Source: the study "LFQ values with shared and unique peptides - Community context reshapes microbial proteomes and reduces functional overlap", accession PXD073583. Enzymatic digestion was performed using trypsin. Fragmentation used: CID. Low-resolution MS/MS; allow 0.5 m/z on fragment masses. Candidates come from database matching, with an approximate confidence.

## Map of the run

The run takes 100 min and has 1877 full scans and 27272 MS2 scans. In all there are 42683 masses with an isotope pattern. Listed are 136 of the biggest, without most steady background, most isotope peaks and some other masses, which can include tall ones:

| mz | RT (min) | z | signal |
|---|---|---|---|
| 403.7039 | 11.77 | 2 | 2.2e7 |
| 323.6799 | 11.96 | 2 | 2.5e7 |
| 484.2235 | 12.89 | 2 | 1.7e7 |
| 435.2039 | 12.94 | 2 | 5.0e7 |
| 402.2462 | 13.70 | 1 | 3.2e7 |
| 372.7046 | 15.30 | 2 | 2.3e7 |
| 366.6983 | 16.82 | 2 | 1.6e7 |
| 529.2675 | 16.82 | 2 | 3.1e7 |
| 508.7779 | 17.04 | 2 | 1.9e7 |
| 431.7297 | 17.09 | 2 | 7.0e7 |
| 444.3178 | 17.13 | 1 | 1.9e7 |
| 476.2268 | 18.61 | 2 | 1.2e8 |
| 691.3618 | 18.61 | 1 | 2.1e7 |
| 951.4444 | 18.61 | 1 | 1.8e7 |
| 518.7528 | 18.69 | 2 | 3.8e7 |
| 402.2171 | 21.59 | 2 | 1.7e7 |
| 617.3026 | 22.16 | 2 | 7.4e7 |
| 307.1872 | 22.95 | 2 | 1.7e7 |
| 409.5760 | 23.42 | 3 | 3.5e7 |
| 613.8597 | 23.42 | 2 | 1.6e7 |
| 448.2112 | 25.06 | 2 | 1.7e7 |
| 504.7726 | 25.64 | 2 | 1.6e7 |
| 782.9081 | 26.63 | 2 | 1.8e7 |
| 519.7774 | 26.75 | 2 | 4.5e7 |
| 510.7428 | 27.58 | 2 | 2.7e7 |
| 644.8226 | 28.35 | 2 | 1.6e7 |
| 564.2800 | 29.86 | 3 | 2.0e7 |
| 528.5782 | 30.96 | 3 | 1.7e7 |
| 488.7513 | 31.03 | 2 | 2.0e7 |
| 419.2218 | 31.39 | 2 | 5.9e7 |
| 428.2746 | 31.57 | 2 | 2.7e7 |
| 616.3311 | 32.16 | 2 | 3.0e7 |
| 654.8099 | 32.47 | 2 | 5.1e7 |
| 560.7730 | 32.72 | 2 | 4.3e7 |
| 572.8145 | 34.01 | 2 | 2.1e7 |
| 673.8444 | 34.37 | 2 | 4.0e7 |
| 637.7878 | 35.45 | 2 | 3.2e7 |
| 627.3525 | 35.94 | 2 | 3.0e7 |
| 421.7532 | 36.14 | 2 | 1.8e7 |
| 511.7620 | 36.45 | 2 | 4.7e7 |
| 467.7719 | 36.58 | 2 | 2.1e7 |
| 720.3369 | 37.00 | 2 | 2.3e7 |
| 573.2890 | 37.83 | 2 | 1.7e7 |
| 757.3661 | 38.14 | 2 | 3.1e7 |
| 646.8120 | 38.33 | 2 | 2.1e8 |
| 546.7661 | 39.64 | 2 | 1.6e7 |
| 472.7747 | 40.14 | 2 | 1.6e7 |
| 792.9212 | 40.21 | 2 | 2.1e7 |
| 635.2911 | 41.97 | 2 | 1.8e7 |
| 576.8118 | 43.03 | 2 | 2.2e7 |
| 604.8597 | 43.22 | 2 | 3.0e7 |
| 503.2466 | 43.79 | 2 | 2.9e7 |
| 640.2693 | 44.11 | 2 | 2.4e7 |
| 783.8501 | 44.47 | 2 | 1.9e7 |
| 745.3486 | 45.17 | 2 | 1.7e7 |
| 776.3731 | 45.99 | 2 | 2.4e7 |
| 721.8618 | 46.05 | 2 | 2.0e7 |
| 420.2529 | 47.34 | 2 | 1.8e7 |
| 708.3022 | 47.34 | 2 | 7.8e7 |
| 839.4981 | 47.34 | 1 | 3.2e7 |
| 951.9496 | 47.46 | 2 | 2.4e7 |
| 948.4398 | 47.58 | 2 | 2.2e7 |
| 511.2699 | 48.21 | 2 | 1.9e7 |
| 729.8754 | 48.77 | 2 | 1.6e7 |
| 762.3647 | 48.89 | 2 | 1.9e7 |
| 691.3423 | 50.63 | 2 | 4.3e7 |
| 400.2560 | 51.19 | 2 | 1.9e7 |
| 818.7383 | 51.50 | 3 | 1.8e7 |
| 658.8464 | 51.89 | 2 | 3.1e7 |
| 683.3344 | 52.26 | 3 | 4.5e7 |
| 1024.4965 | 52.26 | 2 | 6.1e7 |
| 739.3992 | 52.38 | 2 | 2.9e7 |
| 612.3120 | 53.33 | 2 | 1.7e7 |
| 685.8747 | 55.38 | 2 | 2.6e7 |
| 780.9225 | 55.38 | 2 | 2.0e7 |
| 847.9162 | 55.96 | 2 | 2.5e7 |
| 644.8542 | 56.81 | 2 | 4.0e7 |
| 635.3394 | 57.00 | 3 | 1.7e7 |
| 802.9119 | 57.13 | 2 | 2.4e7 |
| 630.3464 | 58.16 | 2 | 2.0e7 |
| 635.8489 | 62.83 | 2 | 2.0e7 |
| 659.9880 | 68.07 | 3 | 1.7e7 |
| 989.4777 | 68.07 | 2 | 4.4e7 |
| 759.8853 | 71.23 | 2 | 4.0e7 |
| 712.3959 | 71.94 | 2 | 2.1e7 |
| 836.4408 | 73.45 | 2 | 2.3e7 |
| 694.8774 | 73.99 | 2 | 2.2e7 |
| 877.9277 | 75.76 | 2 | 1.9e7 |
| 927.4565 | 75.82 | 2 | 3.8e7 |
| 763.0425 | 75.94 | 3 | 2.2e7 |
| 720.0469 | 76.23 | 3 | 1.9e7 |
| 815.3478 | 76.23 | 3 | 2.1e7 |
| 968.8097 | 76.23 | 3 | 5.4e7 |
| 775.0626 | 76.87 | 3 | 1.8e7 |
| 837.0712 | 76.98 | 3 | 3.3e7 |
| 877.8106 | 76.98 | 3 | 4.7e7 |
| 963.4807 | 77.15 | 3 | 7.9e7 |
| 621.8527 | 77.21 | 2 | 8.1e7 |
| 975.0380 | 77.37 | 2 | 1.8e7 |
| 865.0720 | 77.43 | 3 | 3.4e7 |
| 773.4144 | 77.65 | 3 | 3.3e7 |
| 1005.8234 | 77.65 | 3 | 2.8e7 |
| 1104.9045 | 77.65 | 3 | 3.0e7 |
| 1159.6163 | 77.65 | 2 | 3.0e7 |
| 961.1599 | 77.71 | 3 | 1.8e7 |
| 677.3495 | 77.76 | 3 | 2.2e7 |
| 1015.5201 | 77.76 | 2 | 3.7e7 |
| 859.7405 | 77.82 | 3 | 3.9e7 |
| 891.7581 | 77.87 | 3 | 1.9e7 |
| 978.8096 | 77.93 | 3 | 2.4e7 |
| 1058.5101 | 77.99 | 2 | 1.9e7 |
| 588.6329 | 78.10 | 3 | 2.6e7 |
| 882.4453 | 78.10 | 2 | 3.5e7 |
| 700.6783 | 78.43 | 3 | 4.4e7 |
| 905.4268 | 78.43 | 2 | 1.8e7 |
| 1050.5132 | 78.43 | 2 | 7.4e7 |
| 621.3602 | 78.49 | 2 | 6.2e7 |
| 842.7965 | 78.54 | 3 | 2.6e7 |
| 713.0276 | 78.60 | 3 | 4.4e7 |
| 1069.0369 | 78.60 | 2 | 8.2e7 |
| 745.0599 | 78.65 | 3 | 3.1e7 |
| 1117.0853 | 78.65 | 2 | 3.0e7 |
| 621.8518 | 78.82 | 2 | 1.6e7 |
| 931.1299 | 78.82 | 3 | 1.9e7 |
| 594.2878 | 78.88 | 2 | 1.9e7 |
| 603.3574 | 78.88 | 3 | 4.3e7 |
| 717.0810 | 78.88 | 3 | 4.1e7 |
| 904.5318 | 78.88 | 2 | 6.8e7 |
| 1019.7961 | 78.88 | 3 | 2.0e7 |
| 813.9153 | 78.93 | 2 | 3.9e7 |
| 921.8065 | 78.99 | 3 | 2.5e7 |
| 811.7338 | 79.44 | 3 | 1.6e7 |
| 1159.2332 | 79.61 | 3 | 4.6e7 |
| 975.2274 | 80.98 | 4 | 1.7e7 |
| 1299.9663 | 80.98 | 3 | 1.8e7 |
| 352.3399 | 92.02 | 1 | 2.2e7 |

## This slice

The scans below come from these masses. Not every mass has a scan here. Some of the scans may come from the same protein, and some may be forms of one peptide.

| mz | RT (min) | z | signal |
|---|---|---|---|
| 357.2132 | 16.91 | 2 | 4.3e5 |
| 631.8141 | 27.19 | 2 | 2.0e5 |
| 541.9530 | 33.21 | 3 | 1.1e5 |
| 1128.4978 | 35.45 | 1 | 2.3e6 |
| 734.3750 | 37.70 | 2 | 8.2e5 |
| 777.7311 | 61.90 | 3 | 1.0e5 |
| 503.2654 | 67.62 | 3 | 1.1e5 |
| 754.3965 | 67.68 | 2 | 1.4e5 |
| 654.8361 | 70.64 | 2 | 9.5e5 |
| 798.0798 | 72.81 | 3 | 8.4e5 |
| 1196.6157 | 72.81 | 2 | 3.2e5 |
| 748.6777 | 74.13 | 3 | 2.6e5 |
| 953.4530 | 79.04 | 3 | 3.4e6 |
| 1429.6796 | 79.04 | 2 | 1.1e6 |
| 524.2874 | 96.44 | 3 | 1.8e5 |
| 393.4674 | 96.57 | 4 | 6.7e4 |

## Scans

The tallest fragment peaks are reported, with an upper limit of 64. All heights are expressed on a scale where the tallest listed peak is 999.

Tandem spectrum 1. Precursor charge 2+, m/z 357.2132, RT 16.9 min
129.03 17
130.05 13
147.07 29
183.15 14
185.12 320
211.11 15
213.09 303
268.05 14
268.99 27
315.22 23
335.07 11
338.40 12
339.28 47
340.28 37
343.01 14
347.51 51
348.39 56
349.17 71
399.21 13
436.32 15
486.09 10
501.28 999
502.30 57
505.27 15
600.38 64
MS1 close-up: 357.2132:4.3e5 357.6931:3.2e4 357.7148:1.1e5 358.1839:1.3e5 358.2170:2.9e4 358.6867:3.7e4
Peaks accounted for:
ion	m/z
y1 +K	147.07
y3 +PA	315.22
y5 +GE	501.28
y6 +V	600.38
b2 +LV	213.09
b4 +GE	399.21
a2	185.12
precursor-18^2+	348.39
y5 13C	502.30
Best match: LVGEPAK (moderate, 65%)

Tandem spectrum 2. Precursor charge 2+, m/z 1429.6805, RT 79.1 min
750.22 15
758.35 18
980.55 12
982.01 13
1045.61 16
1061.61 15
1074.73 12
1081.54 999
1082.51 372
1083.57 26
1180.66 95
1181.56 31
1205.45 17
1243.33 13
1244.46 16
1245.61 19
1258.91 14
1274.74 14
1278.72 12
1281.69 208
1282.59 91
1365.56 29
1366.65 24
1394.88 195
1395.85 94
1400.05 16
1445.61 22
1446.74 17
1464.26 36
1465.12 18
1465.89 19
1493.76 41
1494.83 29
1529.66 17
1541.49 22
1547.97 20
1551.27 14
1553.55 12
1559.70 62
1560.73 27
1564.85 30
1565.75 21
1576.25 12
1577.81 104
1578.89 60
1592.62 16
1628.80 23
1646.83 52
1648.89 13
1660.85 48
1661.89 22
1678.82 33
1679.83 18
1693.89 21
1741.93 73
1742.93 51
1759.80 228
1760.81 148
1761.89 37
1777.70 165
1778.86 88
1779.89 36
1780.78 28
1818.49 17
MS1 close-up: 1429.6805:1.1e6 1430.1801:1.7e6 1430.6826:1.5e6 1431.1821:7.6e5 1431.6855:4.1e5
Peaks accounted for:
ion	m/z
y9	1081.54
y10 +V	1180.66
y11 +T	1281.69
y12 +I	1394.88
y13 +V	1493.76
y14 +A	1564.85
b13	1365.56
b15 +VI	1577.81
b16 +T	1678.82
b17 +V	1777.70
b15-18	1559.70
b16-18	1660.85
b17-18	1759.80
y9 13C	1082.51
y10 13C	1181.56
y11 13C	1282.59
b13 13C	1366.65
y12 13C	1395.85
y13 13C	1494.83
y14 13C	1565.75
b15 13C	1578.89
b16 13C	1679.83
b17 13C	1778.86
Best match: DAEDYLGESVSQAVITVPAYFNDAQR (high, 90%)

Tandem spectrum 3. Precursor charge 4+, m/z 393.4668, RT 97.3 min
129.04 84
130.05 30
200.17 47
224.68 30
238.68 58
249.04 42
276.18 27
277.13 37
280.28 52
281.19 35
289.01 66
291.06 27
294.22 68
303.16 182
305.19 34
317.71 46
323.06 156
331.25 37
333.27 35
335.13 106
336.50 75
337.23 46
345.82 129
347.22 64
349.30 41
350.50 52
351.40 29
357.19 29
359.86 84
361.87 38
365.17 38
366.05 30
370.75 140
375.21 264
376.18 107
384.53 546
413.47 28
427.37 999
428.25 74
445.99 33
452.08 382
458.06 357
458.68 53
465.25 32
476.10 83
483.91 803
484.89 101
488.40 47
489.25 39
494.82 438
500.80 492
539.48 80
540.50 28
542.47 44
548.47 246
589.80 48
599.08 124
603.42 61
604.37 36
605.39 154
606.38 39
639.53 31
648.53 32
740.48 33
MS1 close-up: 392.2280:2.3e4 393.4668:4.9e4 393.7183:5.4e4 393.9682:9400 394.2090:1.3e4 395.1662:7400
Peaks accounted for:
ion	m/z
y2 +EK	276.18
y3 +V	375.21
y4 +L	488.40
y5 +D	603.42
y6 +H	740.48
y6^2+	370.75
y7^2+ +I	427.37
y8^2+ +L	483.91
y8^3+	323.06
y9^2+ +E	548.47
y11^3+ +FE	458.06
y12^3+ +K	500.80
b2 +AK	200.17
b3 +F	347.22
b5 +EE	605.39
b5^2+	303.16
b6^2+ +L	359.86
b10^2+	599.08
y1-18	129.04
b5 13C	606.38
Best match: AKFEELIHDLVEK (very high, 99%)

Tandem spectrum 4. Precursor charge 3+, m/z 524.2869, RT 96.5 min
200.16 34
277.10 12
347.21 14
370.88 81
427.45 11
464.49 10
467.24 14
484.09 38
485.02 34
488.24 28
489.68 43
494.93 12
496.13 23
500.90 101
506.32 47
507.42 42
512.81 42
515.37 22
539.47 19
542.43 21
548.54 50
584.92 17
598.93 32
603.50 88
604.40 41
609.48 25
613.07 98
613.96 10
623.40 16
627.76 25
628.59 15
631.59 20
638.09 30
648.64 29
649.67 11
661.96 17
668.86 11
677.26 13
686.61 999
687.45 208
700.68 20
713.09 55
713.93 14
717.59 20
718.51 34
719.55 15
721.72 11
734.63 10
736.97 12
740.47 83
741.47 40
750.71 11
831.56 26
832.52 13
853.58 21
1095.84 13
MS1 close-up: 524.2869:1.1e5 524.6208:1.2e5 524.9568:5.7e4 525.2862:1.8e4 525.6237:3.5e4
Same neutral mass as scan 3, in a different charge state. Shared peaks include scan 3's b10^2+, y4, y5, y6, y6^2+, y8^2+, y9^2+ and y12^3+.
Peaks accounted for:
ion	m/z
y4	488.24
y5 +D	603.50
y6 +H	740.47
y6^2+	370.88
y7 +I	853.58
y8^2+ +L	484.09
y9^2+ +E	548.54
y10^2+ +E	613.07
y11^2+ +F	686.61
y12^3+ +K	500.90
b2 +AK	200.16
b6	718.51
b7 +I	831.56
b9^2+ +HD	542.43
b10^2+ +L	598.93
b11^2+ +V	648.64
b12^2+ +E	713.09
y5 13C	604.40
b6 13C	719.55
y6 13C	741.47
b7 13C	832.52
Best match: AKFEELIHDLVEK (very high, 99%)

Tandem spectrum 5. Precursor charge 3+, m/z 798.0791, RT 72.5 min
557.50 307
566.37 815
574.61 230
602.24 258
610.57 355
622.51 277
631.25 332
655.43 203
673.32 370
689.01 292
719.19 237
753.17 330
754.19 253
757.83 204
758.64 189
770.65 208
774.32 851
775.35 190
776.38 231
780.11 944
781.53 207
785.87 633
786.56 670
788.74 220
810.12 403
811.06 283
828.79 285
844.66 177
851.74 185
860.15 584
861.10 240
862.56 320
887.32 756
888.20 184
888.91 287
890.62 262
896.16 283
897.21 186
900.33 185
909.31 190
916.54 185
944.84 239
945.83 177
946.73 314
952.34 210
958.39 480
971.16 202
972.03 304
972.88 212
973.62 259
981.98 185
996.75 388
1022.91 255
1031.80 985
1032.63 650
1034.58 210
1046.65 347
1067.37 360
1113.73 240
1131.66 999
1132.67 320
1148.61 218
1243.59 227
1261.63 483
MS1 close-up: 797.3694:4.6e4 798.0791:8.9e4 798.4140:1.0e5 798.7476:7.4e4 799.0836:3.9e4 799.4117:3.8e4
Peaks accounted for:
ion	m/z
y6	602.24
y7 +A	673.32
y8 +T	774.32
y9 +I	887.32
y11 +PF	1131.66
y11^2+	566.37
y18^2+	944.84
b11	1148.61
b12 +L	1261.63
b12^2+	631.25
b14^2+ +PF	753.17
b15^2+ +I	810.12
b17^2+ +TA	896.16
b18^2+ +T	946.73
b19^2+ +A	981.98
b20^2+ +E	1046.65
y10 or b10	1034.58
y8 13C	775.35
y9 13C	888.20
y11 13C	1132.67
Best match: ELSSSTTTNINLPFITATAEGPK (high, 90%)

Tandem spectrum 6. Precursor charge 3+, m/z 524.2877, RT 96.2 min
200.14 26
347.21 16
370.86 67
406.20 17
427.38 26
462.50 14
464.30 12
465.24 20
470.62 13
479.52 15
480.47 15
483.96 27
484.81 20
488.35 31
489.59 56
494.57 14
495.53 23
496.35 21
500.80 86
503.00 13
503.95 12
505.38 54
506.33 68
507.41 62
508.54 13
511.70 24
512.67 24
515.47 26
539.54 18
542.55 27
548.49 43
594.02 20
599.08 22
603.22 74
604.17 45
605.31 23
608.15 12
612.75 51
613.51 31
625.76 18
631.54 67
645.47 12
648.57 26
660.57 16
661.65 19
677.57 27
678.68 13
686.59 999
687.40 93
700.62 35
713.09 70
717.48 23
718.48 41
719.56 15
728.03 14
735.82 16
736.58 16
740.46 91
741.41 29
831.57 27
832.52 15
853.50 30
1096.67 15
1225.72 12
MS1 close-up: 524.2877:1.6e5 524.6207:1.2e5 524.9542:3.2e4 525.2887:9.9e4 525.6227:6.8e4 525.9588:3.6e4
Same precursor as scan 4 and at about the same time. The peaks in common include scan 4's y4, y6, y6^2+, y7, y8^2+, y9^2+, y11^2+ and y12^3+.
Peaks accounted for:
ion	m/z
y4	488.35
y6 +HD	740.46
y6^2+	370.86
y7 +I	853.50
y7^2+	427.38
y8^2+ +L	483.96
y9^2+ +E	548.49
y11^2+ +FE	686.59
y12^3+ +K	500.80
b2 +AK	200.14
b6	718.48
b7 +I	831.57
b9^2+ +HD	542.55
b10^2+ +L	599.08
b11^2+ +V	648.57
b12^2+ +E	713.09
b6 13C	719.56
b7 13C	832.52
Best match: AKFEELIHDLVEK (very high, 99%)

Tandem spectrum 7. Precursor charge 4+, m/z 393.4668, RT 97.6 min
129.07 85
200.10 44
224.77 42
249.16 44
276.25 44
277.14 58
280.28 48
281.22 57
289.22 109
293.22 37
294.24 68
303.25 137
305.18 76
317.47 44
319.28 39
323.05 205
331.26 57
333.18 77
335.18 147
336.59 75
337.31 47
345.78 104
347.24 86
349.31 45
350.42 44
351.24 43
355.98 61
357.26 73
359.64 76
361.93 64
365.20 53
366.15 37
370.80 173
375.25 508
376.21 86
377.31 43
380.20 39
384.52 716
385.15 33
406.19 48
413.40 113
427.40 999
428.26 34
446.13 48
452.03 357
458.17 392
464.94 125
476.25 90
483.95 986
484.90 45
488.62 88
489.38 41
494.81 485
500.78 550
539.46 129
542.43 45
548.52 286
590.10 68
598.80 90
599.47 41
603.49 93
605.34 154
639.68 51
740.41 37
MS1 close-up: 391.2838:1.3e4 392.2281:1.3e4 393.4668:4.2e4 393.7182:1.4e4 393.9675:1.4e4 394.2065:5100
Same precursor as scan 3 and at about the same time. Recurring here: that scan's y6, y6^2+, y7^2+, y8^2+, y8^3+, y9^2+, y11^3+ and y12^3+.
Peaks accounted for:
ion	m/z
y2 +EK	276.25
y3 +V	375.25
y5 +DL	603.49
y6 +H	740.41
y6^2+	370.80
y7^2+ +I	427.40
y8^2+ +L	483.95
y8^3+	323.05
y9^2+ +E	548.52
y11^3+ +FE	458.17
y12^3+ +K	500.78
b2 +AK	200.10
b3 +F	347.24
b4 +E	476.25
b5 +E	605.34
b5^2+	303.25
b9^2+	542.43
b10^2+ +L	598.80
y1-18	129.07
y3-18	357.26
y9-18^2+	539.46
a3	319.28
y3 13C	376.21
Best match: AKFEELIHDLVEK (very high, 99%)

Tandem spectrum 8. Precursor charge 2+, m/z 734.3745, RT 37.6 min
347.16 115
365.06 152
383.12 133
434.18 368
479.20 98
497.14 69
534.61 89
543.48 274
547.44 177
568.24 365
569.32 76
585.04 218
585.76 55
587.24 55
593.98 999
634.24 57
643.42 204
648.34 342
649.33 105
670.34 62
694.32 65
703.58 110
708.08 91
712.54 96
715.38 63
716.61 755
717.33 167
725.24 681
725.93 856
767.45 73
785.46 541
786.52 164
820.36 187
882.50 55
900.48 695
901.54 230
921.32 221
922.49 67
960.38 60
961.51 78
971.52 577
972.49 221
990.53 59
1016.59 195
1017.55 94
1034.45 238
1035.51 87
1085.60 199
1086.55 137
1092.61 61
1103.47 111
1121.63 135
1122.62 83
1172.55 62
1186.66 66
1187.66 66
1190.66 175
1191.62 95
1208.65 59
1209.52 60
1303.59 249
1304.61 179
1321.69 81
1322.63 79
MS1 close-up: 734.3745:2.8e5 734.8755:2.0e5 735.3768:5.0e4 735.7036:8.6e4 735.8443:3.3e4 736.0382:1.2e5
Peaks accounted for:
ion	m/z
y3 +SIK	347.16
y4 +S	434.18
y5 +I	547.44
y6 +T	648.34
y7 +H	785.46
y8 +D	900.48
y9 +A	971.52
y10 +N	1085.60
y10^2+	543.48
y11 +T	1186.66
y11^2+	593.98
y12^2+ +V	643.42
b4	383.12
b5 +N	497.14
b6 +A	568.24
b8 +DH	820.36
b9 +T	921.32
b10 +I	1034.45
b11 +S	1121.63
b12 +S	1208.65
b13 +I	1321.69
y7-18	767.45
y8-18	882.50
b5-18	479.20
b11-18	1103.47
b13-18	1303.59
precursor-18^2+	725.24
b6 13C	569.32
y6 13C	649.33
y7 13C	786.52
y8 13C	901.54
b9 13C	922.49
y9 13C	972.49
b10 13C	1035.51
y10 13C	1086.55
b11 13C	1122.62
b13 13C	1322.63
Best match: [Gln->pyro-Glu]-QAVTNADHTISSIK (very high, 99%)

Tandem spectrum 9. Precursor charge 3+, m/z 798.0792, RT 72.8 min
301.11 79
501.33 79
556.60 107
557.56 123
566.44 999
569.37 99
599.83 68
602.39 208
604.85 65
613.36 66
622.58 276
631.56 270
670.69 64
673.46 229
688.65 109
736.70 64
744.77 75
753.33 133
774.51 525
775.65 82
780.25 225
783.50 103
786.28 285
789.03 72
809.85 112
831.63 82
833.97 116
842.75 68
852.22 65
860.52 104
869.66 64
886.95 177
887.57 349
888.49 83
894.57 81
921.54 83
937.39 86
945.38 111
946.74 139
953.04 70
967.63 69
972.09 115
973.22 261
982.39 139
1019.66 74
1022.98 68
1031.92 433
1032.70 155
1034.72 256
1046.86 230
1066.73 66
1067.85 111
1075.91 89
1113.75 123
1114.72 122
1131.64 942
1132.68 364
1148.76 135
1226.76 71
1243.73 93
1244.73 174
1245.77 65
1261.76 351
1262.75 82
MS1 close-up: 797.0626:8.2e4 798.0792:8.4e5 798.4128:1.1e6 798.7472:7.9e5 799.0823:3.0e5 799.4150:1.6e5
The same precursor as scan 5 and at about the same time. The peaks in common include scan 5's b19^2+, b20^2+, y6, y7, y8, y9, y11 and y11^2+.
Peaks accounted for:
ion	m/z
y5	501.33
y6 +T	602.39
y7 +A	673.46
y8 +T	774.51
y9 +I	887.57
y10 +F	1034.72
y11 +P	1131.64
y11^2+	566.44
y14^2+ +INL	736.70
y17^2+ +TTN	894.57
y18^2+ +T	945.38
y20^2+ +SS	1031.92
y21^2+ +S	1075.91
b9	921.54
b11 +IN	1148.76
b12 +L	1261.76
b12^2+	631.56
b14^2+ +PF	753.33
b16^2+ +IT	860.52
b18^2+ +AT	946.74
b19^2+ +A	982.39
b20^2+ +E	1046.86
y9-18	869.66
y11-18^2+	557.56
y12-18	1226.76
b12-18	1243.73
b12-18^2+	622.58
b19-18^2+	973.22
y12 or b12-17	1244.73
y8 13C	775.65
y9 13C	888.49
y11 13C	1132.68
b12 13C	1262.75
Best match: ELSSSTTTNINLPFITATAEGPK (very high, 99%)

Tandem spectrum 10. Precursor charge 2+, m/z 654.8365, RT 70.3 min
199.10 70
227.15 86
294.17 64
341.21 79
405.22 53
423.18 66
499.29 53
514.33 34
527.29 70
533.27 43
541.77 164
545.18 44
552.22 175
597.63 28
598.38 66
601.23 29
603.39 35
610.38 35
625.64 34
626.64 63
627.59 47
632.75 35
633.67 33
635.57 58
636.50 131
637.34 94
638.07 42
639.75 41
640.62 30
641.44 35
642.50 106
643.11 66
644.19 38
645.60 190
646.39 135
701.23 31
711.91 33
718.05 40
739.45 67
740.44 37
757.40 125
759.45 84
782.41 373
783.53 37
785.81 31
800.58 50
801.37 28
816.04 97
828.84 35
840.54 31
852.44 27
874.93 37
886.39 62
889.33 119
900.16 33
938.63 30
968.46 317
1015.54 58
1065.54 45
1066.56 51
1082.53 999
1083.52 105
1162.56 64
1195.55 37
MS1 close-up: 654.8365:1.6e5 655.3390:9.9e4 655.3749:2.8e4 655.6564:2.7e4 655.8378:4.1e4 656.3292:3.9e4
Peaks accounted for:
ion	m/z
y2 +FK	294.17
y3 +E	423.18
y4 +E	552.22
y6 +MV	782.41
y7 +W	968.46
y8 +N	1082.53
y8^2+	541.77
y9 +I	1195.55
y9^2+	598.38
b2 +II	227.15
b3 +N	341.21
b4 +W	527.29
b6 +MV	757.40
b7 +E	886.39
b8 +E	1015.54
b9 +F	1162.56
y3-18	405.22
y8-17	1065.54
b6-18	739.45
a2	199.10
a4	499.29
precursor-18^2+	645.60
y6 13C	783.53
y8 13C	1083.52
Best match: IINWMVEEFK (very high, 99%)

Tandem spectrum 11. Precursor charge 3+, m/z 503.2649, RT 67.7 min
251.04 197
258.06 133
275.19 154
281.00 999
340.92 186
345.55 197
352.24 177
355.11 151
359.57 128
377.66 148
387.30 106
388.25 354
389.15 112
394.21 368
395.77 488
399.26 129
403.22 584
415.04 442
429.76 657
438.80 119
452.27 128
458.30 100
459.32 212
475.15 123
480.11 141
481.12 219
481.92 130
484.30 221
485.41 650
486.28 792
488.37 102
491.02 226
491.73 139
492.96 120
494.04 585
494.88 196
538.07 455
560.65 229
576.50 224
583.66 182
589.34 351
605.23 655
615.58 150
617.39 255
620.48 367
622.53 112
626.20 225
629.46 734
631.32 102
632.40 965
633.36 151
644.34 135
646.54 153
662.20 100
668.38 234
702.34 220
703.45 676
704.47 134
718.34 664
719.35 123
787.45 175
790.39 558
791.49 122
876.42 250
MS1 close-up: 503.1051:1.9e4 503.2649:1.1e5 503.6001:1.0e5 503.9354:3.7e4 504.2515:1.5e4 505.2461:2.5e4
Peaks accounted for:
ion	m/z
y2 +QK	275.19
y3 +L	388.25
y5 +MI	632.40
y6 +A	703.45
y6^2+	352.24
y7 +S	790.39
y7^2+	395.77
y8^2+ +I	452.27
y11^2+ +PEQ	629.46
b2 +YS	251.04
b5 +PEQ	605.23
b6 +I	718.34
b7^2+ +S	403.22
b8 +A	876.42
b8^2+	438.80
b11^2+ +MIL	617.39
y4-17	484.30
b7-18^2+	394.21
b8-18^2+	429.76
y3 13C	389.15
y5 13C	633.36
y6 13C	704.47
b6 13C	719.35
y7 13C	791.49
Best match: YSPEQISAMILQK (high, 95%)

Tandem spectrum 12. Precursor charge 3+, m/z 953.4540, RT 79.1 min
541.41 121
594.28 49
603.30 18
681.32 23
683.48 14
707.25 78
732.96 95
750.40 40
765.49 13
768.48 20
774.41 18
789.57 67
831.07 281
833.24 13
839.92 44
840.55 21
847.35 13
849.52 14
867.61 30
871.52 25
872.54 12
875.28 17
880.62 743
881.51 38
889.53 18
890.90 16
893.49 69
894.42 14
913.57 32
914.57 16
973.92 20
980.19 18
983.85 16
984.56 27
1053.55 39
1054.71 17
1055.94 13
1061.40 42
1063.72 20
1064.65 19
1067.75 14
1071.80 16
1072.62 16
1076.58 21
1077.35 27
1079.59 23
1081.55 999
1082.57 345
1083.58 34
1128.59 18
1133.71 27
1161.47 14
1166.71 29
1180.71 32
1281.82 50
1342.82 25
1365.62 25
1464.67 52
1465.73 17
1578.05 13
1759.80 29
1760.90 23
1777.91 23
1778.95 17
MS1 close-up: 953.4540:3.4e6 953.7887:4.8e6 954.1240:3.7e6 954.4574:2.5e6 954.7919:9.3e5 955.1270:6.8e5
Same neutral mass as scan 2, in a different charge state and at about the same time. The peaks in common include scan 2's b13, b17, y9, y10 and y11.
Peaks accounted for:
ion	m/z
y6	750.40
y7 +Y	913.57
y8 +A	984.56
y9 +P	1081.55
y9^2+	541.41
y10 +V	1180.71
y11 +T	1281.82
y20^2+	1076.58
b5	594.28
b6 +L	707.25
b8 +GE	893.49
b10 +SV	1079.59
b11 +S	1166.71
b13 +QA	1365.62
b14 +V	1464.67
b14^2+	732.96
b15^2+ +I	789.57
b16^2+ +T	839.92
b17 +V	1777.91
b25^2+	1342.82
b16-18^2+	831.07
b17-18^2+	880.62
b8 13C	894.42
y7 13C	914.57
y9 13C	1082.57
b14 13C	1465.73
b17 13C	1778.95
Best match: DAEDYLGESVSQAVITVPAYFNDAQR (very high, 99%)

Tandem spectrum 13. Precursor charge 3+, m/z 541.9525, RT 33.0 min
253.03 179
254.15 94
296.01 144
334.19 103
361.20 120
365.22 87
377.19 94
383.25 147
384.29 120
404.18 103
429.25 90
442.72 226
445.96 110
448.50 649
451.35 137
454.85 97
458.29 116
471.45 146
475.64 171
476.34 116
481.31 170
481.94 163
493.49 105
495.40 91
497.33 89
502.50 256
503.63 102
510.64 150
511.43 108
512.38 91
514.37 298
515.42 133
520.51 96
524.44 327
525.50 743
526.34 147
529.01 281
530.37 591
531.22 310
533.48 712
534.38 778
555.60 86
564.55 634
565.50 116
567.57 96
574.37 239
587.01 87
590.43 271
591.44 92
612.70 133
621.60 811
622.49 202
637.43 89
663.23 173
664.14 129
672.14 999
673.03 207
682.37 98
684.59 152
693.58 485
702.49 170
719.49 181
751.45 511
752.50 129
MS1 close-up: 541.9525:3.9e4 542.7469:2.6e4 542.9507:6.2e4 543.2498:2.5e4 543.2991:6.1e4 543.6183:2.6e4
Peaks accounted for:
ion	m/z
y5	590.43
y8^2+ +HTI	471.45
y9^2+ +D	529.01
y10^2+ +A	564.55
y11^2+ +N	621.60
y12^2+ +T	672.14
y12^3+	448.50
b4	383.25
b5 +N	497.33
b4-18	365.22
y5 13C	591.44
Best match: [Gln->pyro-Glu]-QAVTNADHTISSIKR (very low, 35%)

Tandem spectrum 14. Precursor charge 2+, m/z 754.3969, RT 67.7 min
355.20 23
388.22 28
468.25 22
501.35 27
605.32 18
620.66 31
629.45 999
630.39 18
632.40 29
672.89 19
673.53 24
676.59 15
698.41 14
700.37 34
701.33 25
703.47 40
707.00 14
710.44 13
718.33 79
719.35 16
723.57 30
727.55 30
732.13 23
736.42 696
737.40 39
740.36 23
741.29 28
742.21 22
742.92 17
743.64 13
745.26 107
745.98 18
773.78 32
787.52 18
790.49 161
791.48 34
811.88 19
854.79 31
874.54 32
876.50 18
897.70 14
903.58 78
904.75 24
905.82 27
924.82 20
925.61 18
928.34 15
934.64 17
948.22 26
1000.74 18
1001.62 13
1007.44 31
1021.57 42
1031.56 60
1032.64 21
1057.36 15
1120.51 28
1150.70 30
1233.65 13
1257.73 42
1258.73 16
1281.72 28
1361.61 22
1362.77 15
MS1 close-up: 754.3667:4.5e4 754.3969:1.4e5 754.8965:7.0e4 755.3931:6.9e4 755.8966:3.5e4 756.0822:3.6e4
The same neutral mass as scan 11, at another charge and at about the same time. Shared peaks include scan 11's b6, y3, y5, y6, y7 and y11^2+.
Peaks accounted for:
ion	m/z
y3 +LQK	388.22
y4 +I	501.35
y5 +M	632.40
y6 +A	703.47
y7 +S	790.49
y8 +I	903.58
y9 +Q	1031.56
y11 +PE	1257.73
y11^2+	629.45
b6	718.33
b9 +SAM	1007.44
b10 +I	1120.51
b11 +L	1233.65
b12 +Q	1361.61
b6-18	700.37
precursor-18^2+	745.26
b6 13C	719.35
y7 13C	791.48
y8 13C	904.75
y9 13C	1032.64
y11 13C	1258.73
b12 13C	1362.77
Best match: YSPEQISAMILQK (very high, 98%)

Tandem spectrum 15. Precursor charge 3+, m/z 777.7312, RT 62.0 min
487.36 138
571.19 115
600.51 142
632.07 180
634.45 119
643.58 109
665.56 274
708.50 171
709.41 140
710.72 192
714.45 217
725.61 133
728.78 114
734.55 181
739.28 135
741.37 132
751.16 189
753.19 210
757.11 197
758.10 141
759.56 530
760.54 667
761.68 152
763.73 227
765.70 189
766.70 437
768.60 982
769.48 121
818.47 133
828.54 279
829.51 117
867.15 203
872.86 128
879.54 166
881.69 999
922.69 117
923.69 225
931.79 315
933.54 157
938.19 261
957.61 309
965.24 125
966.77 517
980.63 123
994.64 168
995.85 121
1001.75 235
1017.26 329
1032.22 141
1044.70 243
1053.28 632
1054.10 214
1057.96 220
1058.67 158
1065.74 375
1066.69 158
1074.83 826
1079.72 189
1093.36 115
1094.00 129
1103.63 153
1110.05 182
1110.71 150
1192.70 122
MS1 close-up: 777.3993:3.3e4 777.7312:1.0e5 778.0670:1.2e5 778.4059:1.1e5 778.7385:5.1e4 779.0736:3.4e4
Peaks accounted for:
ion	m/z
y6	818.47
y7 +D	933.54
y9 +GL	1103.63
y17^2+	931.79
y19^2+ +NE	1053.28
b7	739.28
b9 +AA	881.69
b10 +L	994.64
b11 +A	1065.74
b13^2+ +YG	643.58
b20^2+	1093.36
b11 13C	1066.69
Best match: IINEPTAAALAYGLDNEK[Carbamyl]EQK (low, 60%)

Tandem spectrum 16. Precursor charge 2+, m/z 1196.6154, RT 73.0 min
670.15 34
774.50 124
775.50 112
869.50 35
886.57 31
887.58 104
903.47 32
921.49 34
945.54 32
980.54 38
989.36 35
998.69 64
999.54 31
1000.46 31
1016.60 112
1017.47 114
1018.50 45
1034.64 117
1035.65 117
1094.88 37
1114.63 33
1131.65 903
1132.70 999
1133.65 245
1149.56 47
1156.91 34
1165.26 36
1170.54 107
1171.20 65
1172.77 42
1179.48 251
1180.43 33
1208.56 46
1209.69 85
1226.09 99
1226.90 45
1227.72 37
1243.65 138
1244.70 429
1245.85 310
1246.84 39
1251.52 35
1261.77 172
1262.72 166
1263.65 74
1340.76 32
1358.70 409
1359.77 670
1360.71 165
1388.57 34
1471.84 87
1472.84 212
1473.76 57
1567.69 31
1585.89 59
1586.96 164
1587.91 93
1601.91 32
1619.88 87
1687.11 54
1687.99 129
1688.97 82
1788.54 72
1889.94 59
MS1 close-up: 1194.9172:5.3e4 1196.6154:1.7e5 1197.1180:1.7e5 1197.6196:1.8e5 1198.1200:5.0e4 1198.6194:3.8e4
The same neutral mass as scan 9, in a different charge state and at about the same time. Shared peaks include scan 9's b9, b12, y8, y9 and y11.
Peaks accounted for:
ion	m/z
y8	774.50
y9 +I	887.58
y11 +PF	1131.65
y12 +L	1244.70
y14 +IN	1471.84
y15 +N	1585.89
y16 +T	1687.11
b9	921.49
b12 +INL	1261.77
y9-18	869.50
y11-17	1114.63
b9-18	903.47
b10-17	1017.47
b12-18	1243.65
b15-17	1601.91
b10-18 or y10-18	1016.60
y10 or b10	1034.64
y13 or b13	1358.70
b10-17 13C	1018.50
y12 13C	1245.85
b12 13C	1262.72
Best match: ELSSSTTTNINLPFITATAEGPK (high, 90%)

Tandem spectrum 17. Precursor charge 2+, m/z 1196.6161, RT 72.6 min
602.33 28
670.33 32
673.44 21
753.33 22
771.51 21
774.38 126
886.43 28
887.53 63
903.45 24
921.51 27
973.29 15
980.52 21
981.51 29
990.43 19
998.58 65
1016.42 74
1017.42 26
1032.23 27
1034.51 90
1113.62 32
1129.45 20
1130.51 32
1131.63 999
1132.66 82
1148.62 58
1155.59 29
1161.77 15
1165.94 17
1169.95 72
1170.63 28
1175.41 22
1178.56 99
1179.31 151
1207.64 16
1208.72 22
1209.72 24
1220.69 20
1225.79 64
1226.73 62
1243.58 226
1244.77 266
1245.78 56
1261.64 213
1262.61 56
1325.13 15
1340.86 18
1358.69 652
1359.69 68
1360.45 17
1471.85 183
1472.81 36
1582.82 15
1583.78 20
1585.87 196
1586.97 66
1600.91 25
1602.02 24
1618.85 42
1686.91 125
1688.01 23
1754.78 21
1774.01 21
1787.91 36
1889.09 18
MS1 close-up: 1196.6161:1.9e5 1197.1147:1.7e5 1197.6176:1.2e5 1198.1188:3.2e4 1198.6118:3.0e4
Same precursor as scan 16 and at about the same time. The peaks in common include scan 16's b12, y8, y9, y11, y12, y14, y15 and y16.
Peaks accounted for:
ion	m/z
y6	602.33
y7 +A	673.44
y8 +T	774.38
y9 +I	887.53
y11 +PF	1131.63
y12 +L	1244.77
y14 +IN	1471.85
y15 +N	1585.87
y16 +T	1686.91
y17 +T	1787.91
y20^2+ +SST	1032.23
b9	921.51
b11 +IN	1148.62
b12 +L	1261.64
b15 +PFI	1618.85
y11-18	1113.62
b9-18	903.45
b10-18	1016.42
b11-18	1130.51
b12-18	1243.58
b15-18	1600.91
b17-17	1774.01
b10 or y10	1034.51
y13 or b13	1358.69
y11 13C	1132.66
y12 13C	1245.78
b12 13C	1262.61
y14 13C	1472.81
y15 13C	1586.97
b15-18 13C	1602.02
y16 13C	1688.01
Best match: ELSSSTTTNINLPFITATAEGPK (very high, 99%)

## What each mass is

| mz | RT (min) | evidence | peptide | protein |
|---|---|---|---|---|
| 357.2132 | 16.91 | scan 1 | LVGEPAK (uncertain) | dnaK, if the peptide is right |
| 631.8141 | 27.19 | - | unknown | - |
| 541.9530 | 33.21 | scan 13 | [Gln->pyro-Glu]-QAVTNADHTISSIKR (only a guess) | dnaK, if the peptide is right |
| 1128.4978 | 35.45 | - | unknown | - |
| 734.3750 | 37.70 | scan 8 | [Gln->pyro-Glu]-QAVTNADHTISSIK | dnaK |
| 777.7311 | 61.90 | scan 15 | IINEPTAAALAYGLDNEK[Carbamyl]EQK (uncertain) | dnaK, if the peptide is right |
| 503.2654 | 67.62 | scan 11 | YSPEQISAMILQK | dnaK |
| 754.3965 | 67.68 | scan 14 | YSPEQISAMILQK | dnaK |
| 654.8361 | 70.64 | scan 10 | IINWMVEEFK | dnaK |
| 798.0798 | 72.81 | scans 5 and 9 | ELSSSTTTNINLPFITATAEGPK | dnaK |
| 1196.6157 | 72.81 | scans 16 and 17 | ELSSSTTTNINLPFITATAEGPK | dnaK |
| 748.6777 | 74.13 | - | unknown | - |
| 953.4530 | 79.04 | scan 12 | DAEDYLGESVSQAVITVPAYFNDAQR | dnaK |
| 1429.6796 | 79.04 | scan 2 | DAEDYLGESVSQAVITVPAYFNDAQR | dnaK |
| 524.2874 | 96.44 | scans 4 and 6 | AKFEELIHDLVEK | dnaK |
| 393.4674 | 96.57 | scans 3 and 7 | AKFEELIHDLVEK | dnaK |

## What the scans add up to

- Scans 2, 3, 4, 5, 6, 7, 8, 9, 10, 11, 12, 14, 16 and 17: 6 peptides of Chaperone protein DnaK (dnaK, A0A1M5Z975, Butyrivibrio fibrisolvens). These scans cover residues 57-70, 86-98, 102-127, 207-216, 243-265 and 274-286 of its 624 residues. Scans 1, 13 and 15 may belong here too.